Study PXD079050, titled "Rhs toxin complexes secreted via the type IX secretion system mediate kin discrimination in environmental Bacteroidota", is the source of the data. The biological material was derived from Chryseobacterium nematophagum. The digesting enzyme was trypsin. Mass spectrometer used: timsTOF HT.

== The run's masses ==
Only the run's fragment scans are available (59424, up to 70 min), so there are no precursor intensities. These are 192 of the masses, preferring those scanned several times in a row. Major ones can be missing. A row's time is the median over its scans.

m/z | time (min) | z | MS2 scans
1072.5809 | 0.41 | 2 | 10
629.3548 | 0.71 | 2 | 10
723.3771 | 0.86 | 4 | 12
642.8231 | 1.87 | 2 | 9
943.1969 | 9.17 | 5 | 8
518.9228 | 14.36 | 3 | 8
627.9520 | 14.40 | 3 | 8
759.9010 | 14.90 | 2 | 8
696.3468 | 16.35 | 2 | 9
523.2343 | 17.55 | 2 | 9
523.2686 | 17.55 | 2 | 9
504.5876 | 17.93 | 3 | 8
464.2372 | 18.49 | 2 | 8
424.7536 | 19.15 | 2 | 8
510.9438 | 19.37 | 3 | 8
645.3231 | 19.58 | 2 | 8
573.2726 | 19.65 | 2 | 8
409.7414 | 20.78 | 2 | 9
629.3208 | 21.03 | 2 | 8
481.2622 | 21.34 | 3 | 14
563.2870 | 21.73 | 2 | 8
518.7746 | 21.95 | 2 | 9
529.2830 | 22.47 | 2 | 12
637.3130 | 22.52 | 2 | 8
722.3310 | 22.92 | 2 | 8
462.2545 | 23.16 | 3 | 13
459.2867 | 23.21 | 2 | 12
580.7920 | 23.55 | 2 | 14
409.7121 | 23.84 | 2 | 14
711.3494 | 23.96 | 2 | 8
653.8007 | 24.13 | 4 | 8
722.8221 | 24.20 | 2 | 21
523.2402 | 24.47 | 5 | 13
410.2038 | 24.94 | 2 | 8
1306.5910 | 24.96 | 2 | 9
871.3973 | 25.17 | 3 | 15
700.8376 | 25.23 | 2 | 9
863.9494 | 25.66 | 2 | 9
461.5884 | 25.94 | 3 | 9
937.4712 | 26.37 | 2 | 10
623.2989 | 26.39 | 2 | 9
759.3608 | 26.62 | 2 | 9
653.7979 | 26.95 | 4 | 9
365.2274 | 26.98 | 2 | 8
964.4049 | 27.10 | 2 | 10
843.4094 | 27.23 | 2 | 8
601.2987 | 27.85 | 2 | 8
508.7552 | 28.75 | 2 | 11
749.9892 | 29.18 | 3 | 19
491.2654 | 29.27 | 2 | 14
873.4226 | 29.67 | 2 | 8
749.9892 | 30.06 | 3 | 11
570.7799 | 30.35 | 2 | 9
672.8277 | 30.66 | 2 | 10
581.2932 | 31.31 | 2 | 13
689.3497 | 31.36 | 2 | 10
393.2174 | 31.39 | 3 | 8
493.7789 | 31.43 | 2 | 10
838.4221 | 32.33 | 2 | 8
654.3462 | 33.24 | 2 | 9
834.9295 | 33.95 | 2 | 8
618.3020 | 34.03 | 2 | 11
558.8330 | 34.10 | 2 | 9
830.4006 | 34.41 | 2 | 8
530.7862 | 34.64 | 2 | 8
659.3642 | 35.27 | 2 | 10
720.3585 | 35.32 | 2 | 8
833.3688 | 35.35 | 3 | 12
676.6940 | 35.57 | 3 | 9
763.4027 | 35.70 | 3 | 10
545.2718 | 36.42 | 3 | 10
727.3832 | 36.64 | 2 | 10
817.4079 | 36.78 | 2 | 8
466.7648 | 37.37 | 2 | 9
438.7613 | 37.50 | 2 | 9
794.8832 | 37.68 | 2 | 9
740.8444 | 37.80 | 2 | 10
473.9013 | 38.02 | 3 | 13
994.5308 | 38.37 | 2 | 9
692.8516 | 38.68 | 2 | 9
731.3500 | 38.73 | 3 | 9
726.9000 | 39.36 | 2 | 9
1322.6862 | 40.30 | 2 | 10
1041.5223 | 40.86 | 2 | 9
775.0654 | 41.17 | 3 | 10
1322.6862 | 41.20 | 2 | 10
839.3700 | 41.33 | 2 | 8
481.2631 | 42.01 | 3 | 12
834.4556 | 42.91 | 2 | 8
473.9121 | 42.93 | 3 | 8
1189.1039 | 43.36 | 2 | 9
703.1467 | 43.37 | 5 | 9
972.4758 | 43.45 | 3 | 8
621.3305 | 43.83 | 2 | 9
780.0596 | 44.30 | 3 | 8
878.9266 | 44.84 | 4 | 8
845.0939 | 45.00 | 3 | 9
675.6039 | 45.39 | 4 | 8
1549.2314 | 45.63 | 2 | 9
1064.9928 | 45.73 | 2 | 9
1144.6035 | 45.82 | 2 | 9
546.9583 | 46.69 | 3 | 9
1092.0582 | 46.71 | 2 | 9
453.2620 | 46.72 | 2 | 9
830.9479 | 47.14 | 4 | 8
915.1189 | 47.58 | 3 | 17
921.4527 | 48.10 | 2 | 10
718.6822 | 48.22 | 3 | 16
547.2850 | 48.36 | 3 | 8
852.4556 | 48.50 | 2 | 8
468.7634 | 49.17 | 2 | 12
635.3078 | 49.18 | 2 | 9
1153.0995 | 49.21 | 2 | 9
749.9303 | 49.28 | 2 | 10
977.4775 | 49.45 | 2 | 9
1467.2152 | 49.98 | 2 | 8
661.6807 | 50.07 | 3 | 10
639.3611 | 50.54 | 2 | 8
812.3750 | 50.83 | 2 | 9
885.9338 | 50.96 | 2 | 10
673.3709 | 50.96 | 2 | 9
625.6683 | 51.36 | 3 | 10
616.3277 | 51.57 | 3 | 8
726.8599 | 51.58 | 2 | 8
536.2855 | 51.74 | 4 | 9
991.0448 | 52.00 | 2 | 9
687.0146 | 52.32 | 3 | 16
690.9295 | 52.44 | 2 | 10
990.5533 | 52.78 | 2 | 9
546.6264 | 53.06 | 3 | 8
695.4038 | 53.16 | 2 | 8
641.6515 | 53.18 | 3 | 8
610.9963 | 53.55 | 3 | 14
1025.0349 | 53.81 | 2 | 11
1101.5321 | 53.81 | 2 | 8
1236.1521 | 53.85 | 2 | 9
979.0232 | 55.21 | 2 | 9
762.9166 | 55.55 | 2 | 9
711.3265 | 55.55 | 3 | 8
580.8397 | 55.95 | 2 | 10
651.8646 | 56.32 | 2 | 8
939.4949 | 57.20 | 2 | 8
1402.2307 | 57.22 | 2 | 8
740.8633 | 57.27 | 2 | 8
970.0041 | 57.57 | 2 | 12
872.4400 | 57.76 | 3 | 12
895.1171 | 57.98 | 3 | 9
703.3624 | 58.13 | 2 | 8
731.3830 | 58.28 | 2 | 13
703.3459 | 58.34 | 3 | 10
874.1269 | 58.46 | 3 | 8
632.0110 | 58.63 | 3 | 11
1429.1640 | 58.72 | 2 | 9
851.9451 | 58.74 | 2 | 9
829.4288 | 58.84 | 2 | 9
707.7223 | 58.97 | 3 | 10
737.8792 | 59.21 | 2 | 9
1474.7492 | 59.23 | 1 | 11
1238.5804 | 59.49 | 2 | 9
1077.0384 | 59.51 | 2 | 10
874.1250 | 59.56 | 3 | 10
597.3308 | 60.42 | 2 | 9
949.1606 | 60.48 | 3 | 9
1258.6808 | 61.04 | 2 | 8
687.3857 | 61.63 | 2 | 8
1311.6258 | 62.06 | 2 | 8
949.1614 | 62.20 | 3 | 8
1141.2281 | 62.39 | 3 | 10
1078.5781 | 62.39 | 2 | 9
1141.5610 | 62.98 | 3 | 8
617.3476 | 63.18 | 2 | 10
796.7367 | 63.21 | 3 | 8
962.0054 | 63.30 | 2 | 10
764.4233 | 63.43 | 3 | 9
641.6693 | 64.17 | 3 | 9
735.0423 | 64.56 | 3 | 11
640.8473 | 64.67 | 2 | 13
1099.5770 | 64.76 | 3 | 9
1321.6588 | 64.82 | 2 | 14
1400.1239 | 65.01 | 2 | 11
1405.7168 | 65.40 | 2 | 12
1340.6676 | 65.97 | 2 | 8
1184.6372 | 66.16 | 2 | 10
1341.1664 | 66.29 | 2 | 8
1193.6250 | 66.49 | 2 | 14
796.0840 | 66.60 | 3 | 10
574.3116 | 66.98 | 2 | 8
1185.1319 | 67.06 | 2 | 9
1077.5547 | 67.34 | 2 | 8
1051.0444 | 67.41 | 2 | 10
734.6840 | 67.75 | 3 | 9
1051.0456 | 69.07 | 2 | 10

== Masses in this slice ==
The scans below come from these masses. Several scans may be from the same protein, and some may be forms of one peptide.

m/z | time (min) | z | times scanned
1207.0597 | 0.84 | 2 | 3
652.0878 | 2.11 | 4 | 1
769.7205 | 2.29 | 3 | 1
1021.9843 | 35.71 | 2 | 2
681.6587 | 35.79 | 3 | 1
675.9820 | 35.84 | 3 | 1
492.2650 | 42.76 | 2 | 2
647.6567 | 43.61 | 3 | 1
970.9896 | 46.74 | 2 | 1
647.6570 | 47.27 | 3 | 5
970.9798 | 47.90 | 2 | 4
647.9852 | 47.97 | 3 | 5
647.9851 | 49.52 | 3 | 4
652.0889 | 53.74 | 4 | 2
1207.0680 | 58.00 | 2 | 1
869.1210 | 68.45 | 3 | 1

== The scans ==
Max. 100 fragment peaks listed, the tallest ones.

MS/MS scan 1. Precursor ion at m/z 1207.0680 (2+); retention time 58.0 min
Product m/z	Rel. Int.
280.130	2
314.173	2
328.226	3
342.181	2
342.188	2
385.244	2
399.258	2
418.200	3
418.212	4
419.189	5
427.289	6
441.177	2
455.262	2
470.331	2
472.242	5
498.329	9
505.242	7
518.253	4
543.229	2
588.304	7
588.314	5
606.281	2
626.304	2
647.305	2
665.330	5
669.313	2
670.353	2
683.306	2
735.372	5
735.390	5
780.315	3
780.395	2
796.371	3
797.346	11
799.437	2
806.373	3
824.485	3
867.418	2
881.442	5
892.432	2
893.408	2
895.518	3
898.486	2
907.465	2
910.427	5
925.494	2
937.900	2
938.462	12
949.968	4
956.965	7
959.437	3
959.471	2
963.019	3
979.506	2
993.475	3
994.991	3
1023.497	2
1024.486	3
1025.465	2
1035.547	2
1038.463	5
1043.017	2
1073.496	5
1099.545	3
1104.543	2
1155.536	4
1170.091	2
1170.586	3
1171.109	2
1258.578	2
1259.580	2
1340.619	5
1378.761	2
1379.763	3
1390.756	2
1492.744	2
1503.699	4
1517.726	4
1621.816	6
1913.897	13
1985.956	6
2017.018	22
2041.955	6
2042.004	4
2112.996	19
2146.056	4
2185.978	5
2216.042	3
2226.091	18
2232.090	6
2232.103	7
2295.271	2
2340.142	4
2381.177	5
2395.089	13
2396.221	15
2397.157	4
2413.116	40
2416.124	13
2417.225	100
Identified fragments:
mz,ion
342.181,b3+
418.200,y3+
505.242,b4+
588.314,y5+
735.372,y6+
780.315,b6-NH3+
797.346,b6+
892.432,b7-H2O+
893.408,b7-NH3+
910.427,b7+
1073.496,b8+
1155.536,y10+
1258.578,b10+
1259.580,b10+ isotope
1340.619,y12+
1503.699,y13+
2185.978,y18+
2413.116,prec+
Candidate: NINYYEIYNASEGFFGIQDR (90%)

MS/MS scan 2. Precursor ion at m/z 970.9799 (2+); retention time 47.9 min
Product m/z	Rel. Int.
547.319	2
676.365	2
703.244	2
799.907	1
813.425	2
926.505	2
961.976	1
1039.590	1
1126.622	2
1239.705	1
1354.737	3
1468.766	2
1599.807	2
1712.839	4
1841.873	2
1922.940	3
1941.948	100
Identified fragments:
mz,ion
926.505,y7-NH3+
961.976,prec-H2O++
1039.590,y8-NH3+
1126.622,y9-NH3+
1239.705,y10-NH3+
1354.737,y11-NH3+
1468.766,y12+
1712.839,y14+
Candidate: IDDED(-18.01)DISLQRLDRQK (10%) / IDDEDDIS(-18.01)LQRLDRQK (10%) / IDD(-18.01)EDDISLQRLDRQK (5%)

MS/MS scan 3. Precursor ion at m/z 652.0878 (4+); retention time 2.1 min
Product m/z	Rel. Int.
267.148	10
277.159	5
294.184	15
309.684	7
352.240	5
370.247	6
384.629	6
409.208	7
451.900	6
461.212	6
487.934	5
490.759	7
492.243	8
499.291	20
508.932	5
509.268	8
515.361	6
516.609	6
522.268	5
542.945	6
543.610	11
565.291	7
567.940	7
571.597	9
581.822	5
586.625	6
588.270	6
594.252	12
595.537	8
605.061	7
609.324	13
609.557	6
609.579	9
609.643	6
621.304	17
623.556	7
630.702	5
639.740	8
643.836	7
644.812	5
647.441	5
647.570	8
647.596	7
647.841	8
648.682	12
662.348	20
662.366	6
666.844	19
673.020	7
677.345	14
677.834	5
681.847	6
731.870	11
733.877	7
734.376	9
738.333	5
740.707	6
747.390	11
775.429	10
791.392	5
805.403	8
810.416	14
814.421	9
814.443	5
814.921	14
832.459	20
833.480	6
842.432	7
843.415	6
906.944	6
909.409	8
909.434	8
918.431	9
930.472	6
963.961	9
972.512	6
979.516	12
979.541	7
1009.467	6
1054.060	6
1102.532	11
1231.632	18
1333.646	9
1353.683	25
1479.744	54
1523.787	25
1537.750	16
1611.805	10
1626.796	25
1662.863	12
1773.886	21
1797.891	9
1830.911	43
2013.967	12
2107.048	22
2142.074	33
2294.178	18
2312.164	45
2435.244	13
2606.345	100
Identified fragments:
mz,ion
277.159,y2-NH3+
294.184,y2+
352.240,b4-H2O+
370.247,b4+
409.208,y3+
492.243,internal-KAEY
499.291,b5+
542.945,y13+++
609.324,y5+
647.596,prec-H2O++++
647.841,prec-NH3++++
662.348,b6+
666.844,y11++
731.870,y12-NH3++
775.429,b7+
805.403,y13-NH3++
814.443,b8-H2O+
832.459,b8+
906.944,y15-H2O++
930.472,b16++
972.512,y16++
979.516,b9+
1231.632,y10+
1479.744,y12+
1626.796,y13+
1773.886,y14+
1830.911,y15+
2107.048,y17+
2294.178,b20-H2O+
2312.164,b20+
2435.244,y20+
Candidate: GLKAEYLGFFFTKVEEHTVDFK (99%)

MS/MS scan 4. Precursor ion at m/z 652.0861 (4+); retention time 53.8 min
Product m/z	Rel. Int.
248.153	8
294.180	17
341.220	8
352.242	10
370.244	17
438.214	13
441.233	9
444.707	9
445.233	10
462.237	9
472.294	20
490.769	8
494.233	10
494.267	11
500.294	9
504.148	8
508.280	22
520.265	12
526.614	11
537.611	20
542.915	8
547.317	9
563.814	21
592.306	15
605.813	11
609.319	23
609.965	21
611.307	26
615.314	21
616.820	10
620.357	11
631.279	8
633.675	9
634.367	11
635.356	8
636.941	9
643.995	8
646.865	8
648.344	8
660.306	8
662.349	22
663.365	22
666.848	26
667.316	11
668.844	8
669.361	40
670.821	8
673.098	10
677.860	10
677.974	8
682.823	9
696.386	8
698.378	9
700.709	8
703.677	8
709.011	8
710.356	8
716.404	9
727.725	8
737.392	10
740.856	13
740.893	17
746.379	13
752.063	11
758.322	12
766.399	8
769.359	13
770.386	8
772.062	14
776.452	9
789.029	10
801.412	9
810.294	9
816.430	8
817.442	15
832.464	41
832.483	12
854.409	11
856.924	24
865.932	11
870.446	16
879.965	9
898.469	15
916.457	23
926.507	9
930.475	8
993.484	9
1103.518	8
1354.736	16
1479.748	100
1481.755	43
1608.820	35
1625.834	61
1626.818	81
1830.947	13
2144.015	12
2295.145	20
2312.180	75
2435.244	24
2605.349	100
The same precursor as scan 3, but 52 min later. Shared peaks include scan 3's b16++, b20+, y2+, y5+, y11++, y12+, y13+ and y20+.
Identified fragments:
mz,ion
294.180,y2+
370.244,b4+
438.214,y7++
494.233,y8-NH3++
508.280,y4+
592.306,y5-NH3+
609.319,y5+
662.349,b6+
666.848,y11++
746.379,y6+
832.464,b8+
930.475,b16++
1103.518,y9+
1479.748,y12+
1608.820,y13-H2O+
1626.818,y13+
2295.145,b20-NH3+
2312.180,b20+
2435.244,y20+
Candidate: GLKAEYLGFFFTKVEEHTVDFK (99%)

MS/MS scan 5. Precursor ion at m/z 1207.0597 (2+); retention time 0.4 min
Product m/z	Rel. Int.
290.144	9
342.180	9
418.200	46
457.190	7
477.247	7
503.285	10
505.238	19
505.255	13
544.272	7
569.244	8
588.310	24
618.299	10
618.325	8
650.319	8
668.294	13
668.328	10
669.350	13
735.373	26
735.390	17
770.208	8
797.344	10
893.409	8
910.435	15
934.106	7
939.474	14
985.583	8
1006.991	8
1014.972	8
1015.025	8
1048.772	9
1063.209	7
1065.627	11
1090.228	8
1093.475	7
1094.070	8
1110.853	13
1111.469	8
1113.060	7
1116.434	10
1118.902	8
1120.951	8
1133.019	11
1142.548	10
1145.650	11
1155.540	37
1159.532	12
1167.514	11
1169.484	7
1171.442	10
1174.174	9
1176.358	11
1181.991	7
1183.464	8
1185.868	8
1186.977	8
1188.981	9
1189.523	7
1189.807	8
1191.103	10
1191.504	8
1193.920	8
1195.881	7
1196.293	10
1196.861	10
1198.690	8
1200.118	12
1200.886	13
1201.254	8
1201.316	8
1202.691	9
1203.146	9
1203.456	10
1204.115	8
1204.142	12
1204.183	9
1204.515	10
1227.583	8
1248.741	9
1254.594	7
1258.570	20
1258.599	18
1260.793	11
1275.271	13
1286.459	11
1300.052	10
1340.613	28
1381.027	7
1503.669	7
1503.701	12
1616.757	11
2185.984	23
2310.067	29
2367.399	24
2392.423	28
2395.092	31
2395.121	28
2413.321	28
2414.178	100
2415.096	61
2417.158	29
Same precursor as scan 1, but 58 min earlier. Shared peaks include scan 1's b10+, y3+, y5+, y6+, y10+, y12+, y13+ and y18+.
Identified fragments:
mz,ion
290.144,y2+
342.180,b3+
418.200,y3+
477.247,a4+
505.238,b4+
588.310,y5+
668.294,b5+
735.373,y6+
797.344,b6+
893.409,b7-NH3+
910.435,b7+
939.474,y8+
1093.475,y18++
1155.540,y10+
1258.570,b10+
1340.613,y12+
1503.701,y13+
1616.757,y14+
2185.984,y18+
Candidate: NINYYEIYNASEGFFGIQDR (99%)

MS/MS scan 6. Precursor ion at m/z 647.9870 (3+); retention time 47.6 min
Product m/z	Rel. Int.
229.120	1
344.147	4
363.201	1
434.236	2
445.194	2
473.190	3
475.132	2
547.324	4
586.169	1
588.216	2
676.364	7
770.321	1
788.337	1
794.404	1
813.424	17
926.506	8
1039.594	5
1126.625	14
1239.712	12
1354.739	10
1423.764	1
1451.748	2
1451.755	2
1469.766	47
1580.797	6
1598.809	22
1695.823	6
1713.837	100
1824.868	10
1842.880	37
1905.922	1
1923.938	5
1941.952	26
Identified fragments:
mz,ion
229.120,b2+
344.147,b3+
445.194,a4+
473.190,b4+
475.132,internal-DDED
588.216,b5+
926.506,y7+
1039.594,y8+
1126.625,y9+
1239.712,y10+
1354.739,y11+
1451.755,y12-H2O+
1469.766,y12+
1580.797,y13-H2O+
1598.809,y13+
1695.823,y14-H2O+
1713.837,y14+
1941.952,prec+
Candidate: IDDEDDISLQ(-17.03)RLDRQK (35%) / IDDEDDISLQRLDRQ(-17.03)K (35%)

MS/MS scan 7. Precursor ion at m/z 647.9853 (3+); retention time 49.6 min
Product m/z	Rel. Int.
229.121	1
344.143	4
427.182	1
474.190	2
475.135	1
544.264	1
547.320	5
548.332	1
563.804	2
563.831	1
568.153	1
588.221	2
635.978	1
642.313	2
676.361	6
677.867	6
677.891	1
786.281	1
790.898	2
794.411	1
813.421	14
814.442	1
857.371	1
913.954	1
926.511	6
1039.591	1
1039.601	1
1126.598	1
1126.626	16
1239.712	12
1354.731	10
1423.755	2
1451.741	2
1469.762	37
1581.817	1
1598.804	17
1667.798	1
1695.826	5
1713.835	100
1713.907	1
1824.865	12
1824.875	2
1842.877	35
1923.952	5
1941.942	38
Identified fragments:
mz,ion
229.121,b2+
344.143,b3+
588.221,b5+
642.313,prec-NH3+++
677.867,y11++
790.898,y13-H2O++
926.511,y7+
1039.601,y8+
1126.626,y9+
1239.712,y10+
1354.731,y11+
1451.741,y12-H2O+
1469.762,y12+
1598.804,y13+
1667.798,b14+
1695.826,y14-H2O+
1713.835,y14+
1941.942,prec+
Candidate: IDDEDDISLQ(-17.03)RLDRQK (35%) / IDDEDDISLQRLDRQ(-17.03)K (35%)

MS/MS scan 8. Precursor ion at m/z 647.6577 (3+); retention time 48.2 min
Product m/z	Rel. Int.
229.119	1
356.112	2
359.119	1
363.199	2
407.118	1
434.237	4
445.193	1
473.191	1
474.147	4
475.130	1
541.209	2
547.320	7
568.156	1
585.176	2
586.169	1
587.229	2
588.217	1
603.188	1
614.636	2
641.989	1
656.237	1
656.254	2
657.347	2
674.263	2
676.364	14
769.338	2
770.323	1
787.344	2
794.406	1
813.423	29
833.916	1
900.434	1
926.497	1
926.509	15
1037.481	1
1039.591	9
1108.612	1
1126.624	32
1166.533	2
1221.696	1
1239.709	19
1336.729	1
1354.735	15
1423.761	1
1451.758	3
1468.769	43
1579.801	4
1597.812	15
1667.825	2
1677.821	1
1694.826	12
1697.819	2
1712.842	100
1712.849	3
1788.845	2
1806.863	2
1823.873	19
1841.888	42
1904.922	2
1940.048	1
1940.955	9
Identified fragments:
mz,ion
229.119,b2+
445.193,a4+
473.191,b4+
475.130,internal-DDED
588.217,b5+
641.989,prec-NH3+++
833.916,b14++
926.509,y7-NH3+
1039.591,y8-NH3+
1108.612,y9-NH3+
1221.696,y10-NH3+
1336.729,y11-NH3+
1451.758,y12-NH3+
1468.769,y12+
1579.801,y13-H2O+
1597.812,y13+
1694.826,y14-H2O+
1712.849,y14+
Candidate: IDDEDDIS(-18.01)LQRLDRQK (20%) / IDDEDD(-18.01)ISLQRLDRQK (10%)

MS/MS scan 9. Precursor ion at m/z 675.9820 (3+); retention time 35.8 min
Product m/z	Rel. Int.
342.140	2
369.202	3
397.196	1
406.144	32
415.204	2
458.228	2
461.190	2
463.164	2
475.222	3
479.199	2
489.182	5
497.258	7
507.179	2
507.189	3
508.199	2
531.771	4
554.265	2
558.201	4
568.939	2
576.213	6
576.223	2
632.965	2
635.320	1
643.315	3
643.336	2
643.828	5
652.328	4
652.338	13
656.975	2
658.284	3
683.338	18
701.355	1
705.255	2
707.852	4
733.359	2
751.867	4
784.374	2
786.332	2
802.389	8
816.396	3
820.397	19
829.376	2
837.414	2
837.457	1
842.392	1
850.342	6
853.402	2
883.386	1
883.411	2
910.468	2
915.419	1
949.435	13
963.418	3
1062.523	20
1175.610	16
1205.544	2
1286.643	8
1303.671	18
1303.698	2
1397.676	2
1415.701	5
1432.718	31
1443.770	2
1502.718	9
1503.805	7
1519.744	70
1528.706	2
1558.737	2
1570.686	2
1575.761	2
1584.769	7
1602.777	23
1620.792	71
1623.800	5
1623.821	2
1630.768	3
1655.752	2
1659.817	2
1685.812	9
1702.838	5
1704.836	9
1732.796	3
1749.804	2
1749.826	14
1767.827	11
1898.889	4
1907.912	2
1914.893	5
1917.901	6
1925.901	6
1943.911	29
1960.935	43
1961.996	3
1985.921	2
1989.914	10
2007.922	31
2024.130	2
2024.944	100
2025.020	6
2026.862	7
Identified fragments:
mz,ion
369.202,y3+
406.144,b3+
458.228,internal-SEQL
475.222,y7++
479.199,a4+
489.182,b4-H2O+
497.258,y4+
507.189,b4+
531.771,y8++
576.213,b5-H2O+
643.336,y10-H2O++
643.828,y10-NH3++
652.338,y10++
683.338,y5+
705.255,b6-H2O+
707.852,y11-H2O++
751.867,y12-NH3++
802.389,y13-NH3++
820.397,y6+
829.376,b13++
949.435,y7+
1062.523,y8+
1175.610,y9+
1286.643,y10-NH3+
1303.671,y10+
1432.718,y11+
1502.718,y12-NH3+
1519.744,y12+
1602.777,y13-H2O+
1620.792,y13+
1749.804,y14-H2O+
1767.827,y14+
1914.893,y15+
Candidate: (-17.03)-QFM(+15.99)TSEQLLEHWQGHR (99%)

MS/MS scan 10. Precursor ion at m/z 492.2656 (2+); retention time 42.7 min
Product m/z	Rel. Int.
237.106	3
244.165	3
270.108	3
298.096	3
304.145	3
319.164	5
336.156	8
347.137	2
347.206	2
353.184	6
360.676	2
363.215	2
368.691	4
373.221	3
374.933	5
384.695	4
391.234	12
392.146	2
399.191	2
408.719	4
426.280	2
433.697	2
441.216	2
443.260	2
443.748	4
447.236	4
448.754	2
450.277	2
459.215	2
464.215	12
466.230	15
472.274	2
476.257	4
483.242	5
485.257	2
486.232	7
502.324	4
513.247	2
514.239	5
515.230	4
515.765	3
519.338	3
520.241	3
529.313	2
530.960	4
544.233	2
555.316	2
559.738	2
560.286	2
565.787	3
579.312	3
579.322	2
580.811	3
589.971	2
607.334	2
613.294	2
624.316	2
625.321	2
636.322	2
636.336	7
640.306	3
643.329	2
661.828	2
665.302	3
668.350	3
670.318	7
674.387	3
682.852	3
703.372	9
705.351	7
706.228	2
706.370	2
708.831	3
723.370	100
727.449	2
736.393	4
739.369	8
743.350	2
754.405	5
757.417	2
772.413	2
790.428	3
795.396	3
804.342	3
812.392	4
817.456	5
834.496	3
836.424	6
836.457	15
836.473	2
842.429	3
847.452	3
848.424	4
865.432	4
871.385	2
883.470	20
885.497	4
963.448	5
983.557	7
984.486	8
Identified fragments:
mz,ion
319.164,y3+
353.184,y7-H2O++
466.230,y4+
579.312,y5+
636.336,y6+
705.351,y7-H2O+
723.370,y7+
836.457,y8+
Candidate: FLSGIFDGK (99%)

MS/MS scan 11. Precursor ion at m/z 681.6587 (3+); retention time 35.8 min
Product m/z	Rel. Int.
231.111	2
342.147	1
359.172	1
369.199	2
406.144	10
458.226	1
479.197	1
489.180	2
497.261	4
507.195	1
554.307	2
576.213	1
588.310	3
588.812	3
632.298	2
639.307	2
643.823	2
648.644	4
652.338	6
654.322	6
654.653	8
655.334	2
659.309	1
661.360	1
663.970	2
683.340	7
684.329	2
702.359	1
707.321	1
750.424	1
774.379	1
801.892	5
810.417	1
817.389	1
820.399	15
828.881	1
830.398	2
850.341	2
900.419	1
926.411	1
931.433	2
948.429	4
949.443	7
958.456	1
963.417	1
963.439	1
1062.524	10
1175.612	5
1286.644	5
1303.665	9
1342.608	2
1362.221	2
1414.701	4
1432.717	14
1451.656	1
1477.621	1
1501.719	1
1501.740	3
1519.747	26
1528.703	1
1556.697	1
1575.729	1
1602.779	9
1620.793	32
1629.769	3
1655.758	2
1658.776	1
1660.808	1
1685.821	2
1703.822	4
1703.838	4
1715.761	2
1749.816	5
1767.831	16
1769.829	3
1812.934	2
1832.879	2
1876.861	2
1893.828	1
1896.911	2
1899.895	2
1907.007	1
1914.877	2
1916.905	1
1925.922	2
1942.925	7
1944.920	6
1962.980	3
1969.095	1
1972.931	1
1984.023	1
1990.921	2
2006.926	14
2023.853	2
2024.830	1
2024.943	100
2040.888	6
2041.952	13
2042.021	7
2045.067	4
Against scan 9, the neutral mass is about 17.03 Da heavier. Shared peaks include scan 9's y8+, y9+, y10+, y10++, y11+, y12+, y13+ and y14+.
Identified fragments:
mz,ion
359.172,b3-CH4SO+
369.199,y3+
406.144,b3-NH3+
458.226,internal-SEQL
497.261,y4+
507.195,b4-NH3+
588.310,y9++
588.812,y9++ isotope
643.823,y10-NH3++
652.338,y10++
683.340,y5+
801.892,y13-H2O++
820.399,y6+
828.881,b13-H2O++
850.341,b7-H2O+
926.411,b15-NH3++
931.433,y7-H2O+
949.443,y7+
1062.524,y8+
1175.612,y9+
1286.644,y10-NH3+
1303.665,y10+
1342.608,b11-H2O+
1414.701,y11-H2O+
1432.717,y11+
1519.747,y12+
1528.703,b12-H2O+
1602.779,y13-H2O+
1620.793,y13+
1703.838,y14-CH4SO+
1749.816,y14-H2O+
1767.831,y14+
Candidate: QFM(+15.99)TSEQLLEHWQGHR (99%)

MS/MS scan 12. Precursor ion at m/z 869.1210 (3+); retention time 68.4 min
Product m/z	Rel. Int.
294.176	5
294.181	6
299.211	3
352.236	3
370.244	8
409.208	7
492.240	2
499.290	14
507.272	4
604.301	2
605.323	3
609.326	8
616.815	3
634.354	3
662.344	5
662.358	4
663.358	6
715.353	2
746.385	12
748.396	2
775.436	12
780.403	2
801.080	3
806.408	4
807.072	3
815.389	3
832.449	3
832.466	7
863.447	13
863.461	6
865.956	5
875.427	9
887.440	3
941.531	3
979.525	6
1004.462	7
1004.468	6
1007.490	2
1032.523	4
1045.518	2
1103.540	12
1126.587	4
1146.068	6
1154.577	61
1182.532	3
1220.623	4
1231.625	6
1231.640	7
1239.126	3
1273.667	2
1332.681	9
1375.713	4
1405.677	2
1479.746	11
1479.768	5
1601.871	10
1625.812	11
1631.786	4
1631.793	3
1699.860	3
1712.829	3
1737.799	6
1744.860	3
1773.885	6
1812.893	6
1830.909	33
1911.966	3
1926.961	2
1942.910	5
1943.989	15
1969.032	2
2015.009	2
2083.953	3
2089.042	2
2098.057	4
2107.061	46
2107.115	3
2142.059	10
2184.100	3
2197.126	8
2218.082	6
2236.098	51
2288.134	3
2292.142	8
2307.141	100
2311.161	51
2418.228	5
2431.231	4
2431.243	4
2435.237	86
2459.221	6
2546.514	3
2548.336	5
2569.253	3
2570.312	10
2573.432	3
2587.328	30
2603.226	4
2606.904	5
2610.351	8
Same neutral mass as scan 3, in a different charge state, but 66 min later. Shared peaks include scan 3's y3+, y5+, y10+, y12+, y14+, y15+, y17+ and y20+.
Identified fragments:
mz,ion
294.181,y2+
299.211,b3+
352.236,b4-H2O+
370.244,b4+
409.208,y3+
499.290,b5+
609.326,y5+
634.354,a6+
662.344,b6+
746.385,y6+
775.436,b7+
832.449,b8+
863.447,prec-NH3+++
865.956,b15++
875.427,y7+
887.440,y14++
979.525,b9+
1004.468,y8+
1045.518,y17-NH3++
1103.540,y9+
1126.587,b10+
1231.625,y10+
1273.667,b11+
1332.681,y11+
1479.746,y12+
1601.871,b14+
1773.885,y14+
1812.893,y15-H2O+
1830.909,y15+
1926.961,y16-NH3+
1943.989,y16+
2089.042,y17-H2O+
2098.057,b18+
2107.061,y17+
2197.126,b19+
2218.082,y18-H2O+
2236.098,y18+
2307.141,y19+
2418.228,y20-NH3+
2431.231,a21+
2435.237,y20+
2459.221,b21+
2548.336,y21+
Candidate: GLKAEYLGFFFTKVEEHTVDFK (99%)

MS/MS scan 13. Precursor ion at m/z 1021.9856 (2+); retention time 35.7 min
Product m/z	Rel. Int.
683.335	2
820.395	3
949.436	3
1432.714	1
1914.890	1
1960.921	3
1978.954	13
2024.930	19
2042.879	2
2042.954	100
Same neutral mass as scan 11, at another charge and at about the same time. Recurring here: scan 11's y5+, y6+, y7+ and y11+.
Identified fragments:
mz,ion
683.335,y5+
820.395,y6+
949.436,y7+
1432.714,y11+
1914.890,y15+
2042.954,prec+
Candidate: QFM(+15.99)TSEQLLEHWQGHR (90%)

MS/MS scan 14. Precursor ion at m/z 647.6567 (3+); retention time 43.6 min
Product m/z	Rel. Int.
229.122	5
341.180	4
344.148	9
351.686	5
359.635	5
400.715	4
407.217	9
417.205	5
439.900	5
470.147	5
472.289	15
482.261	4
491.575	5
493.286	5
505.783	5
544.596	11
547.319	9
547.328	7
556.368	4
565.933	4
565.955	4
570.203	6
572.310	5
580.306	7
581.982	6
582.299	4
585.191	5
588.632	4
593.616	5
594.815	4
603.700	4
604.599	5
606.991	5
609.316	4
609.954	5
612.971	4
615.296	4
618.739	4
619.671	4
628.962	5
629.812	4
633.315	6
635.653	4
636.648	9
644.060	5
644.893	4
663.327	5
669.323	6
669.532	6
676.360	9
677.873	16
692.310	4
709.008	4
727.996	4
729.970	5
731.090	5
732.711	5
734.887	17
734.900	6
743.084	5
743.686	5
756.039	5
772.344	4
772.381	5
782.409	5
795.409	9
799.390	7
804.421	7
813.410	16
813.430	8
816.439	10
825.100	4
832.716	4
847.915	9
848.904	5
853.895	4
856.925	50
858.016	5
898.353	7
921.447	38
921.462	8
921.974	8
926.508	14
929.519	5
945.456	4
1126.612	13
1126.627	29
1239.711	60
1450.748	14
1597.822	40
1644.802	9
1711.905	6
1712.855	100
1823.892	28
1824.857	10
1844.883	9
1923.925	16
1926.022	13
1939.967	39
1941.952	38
Identified fragments: none
Candidate: unidentified

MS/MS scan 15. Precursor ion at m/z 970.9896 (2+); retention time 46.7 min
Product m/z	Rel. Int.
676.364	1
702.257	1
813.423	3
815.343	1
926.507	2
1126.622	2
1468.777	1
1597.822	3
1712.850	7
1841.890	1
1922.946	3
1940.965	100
Identified fragments:
mz,ion
926.507,y7-NH3+
1126.622,y9-NH3+
1468.777,y12+
1597.822,y13+
1712.850,y14+
1940.965,prec+
Candidate: IDDED(-18.01)DISLQRLDRQK (15%) / IDDEDD(-18.01)ISLQRLDRQK (15%) / IDDEDDIS(-18.01)LQRLDRQK (5%)

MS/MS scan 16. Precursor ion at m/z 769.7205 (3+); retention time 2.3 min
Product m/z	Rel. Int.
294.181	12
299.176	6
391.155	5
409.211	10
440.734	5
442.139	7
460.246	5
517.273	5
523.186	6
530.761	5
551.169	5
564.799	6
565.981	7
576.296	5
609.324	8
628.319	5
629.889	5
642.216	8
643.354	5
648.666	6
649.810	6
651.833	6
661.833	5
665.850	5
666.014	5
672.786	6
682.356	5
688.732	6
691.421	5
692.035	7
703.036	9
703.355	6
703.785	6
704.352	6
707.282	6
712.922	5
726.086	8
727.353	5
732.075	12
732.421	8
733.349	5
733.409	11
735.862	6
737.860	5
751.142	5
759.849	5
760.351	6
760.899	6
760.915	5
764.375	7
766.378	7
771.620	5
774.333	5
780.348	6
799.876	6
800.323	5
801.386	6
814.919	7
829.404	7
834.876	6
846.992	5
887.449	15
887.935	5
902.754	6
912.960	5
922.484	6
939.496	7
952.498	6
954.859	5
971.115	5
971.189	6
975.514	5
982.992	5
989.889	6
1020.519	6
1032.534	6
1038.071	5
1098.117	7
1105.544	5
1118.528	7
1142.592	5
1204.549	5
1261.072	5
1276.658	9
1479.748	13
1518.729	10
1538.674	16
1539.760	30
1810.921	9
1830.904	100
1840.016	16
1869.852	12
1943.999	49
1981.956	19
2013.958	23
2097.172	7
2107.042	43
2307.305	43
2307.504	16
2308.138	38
Relative to scan 4, the neutral mass is about 298.18 Da lighter. Recurring here: that scan's y2+, y5+ and y12+.
Identified fragments:
mz,ion
294.181,y2+
409.211,y3+
609.324,y5+
648.666,y16+++
887.449,y14++
1479.748,y12+
1830.904,y15+
1943.999,y16+
2013.958,b17+
2107.042,y17+
Candidate: AEYLGFFFTKVEEHTVDFK (90%)

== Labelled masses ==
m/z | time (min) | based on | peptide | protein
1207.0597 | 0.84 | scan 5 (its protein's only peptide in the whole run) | NINYYEIYNASEGFFGIQDR | GH3 auxin-responsive promoter family protein (A0A3M7TEM2) (rests on one peptide)
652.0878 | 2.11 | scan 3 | GLKAEYLGFFFTKVEEHTVDFK | ParA family protein (A0A3M7LEZ6)
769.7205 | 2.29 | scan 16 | AEYLGFFFTKVEEHTVDFK | ParA family protein (A0A3M7LEZ6)
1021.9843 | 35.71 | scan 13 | QFM(+15.99)TSEQLLEHWQGHR | Damage-inducible protein DinB (A0A3M7LCU8)
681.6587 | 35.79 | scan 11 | QFM(+15.99)TSEQLLEHWQGHR | Damage-inducible protein DinB (A0A3M7LCU8)
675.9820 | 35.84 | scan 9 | (-17.03)-QFM(+15.99)TSEQLLEHWQGHR | Damage-inducible protein DinB (A0A3M7LCU8)
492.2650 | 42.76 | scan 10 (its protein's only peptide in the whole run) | FLSGIFDGK | aroC (rests on one peptide)
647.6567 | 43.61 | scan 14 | unknown | -
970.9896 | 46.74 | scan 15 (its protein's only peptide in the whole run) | IDDED(-18.01)DISLQRLDRQK (only a guess) | cas9, if the peptide is right (rests on one peptide)
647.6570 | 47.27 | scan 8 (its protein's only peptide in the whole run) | IDDEDDIS(-18.01)LQRLDRQK (only a guess) | cas9, if the peptide is right (rests on one peptide)
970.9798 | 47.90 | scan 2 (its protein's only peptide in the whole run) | IDDED(-18.01)DISLQRLDRQK (only a guess) | cas9, if the peptide is right (rests on one peptide)
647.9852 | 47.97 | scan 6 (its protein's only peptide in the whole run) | IDDEDDISLQ(-17.03)RLDRQK (only a guess) | cas9, if the peptide is right (rests on one peptide)
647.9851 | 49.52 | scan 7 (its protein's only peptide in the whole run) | IDDEDDISLQ(-17.03)RLDRQK (only a guess) | cas9, if the peptide is right (rests on one peptide)
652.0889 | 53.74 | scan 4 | GLKAEYLGFFFTKVEEHTVDFK | ParA family protein (A0A3M7LEZ6)
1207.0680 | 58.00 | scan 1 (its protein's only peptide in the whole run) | NINYYEIYNASEGFFGIQDR | GH3 auxin-responsive promoter family protein (A0A3M7TEM2) (rests on one peptide)
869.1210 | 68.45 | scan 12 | GLKAEYLGFFFTKVEEHTVDFK | ParA family protein (A0A3M7LEZ6)

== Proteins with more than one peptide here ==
- Scans 3, 4, 12 and 16: 2 peptides of ParA family protein (D1632_00220, A0A3M7LEZ6). These scans cover residues 170-191 of its 253 residues.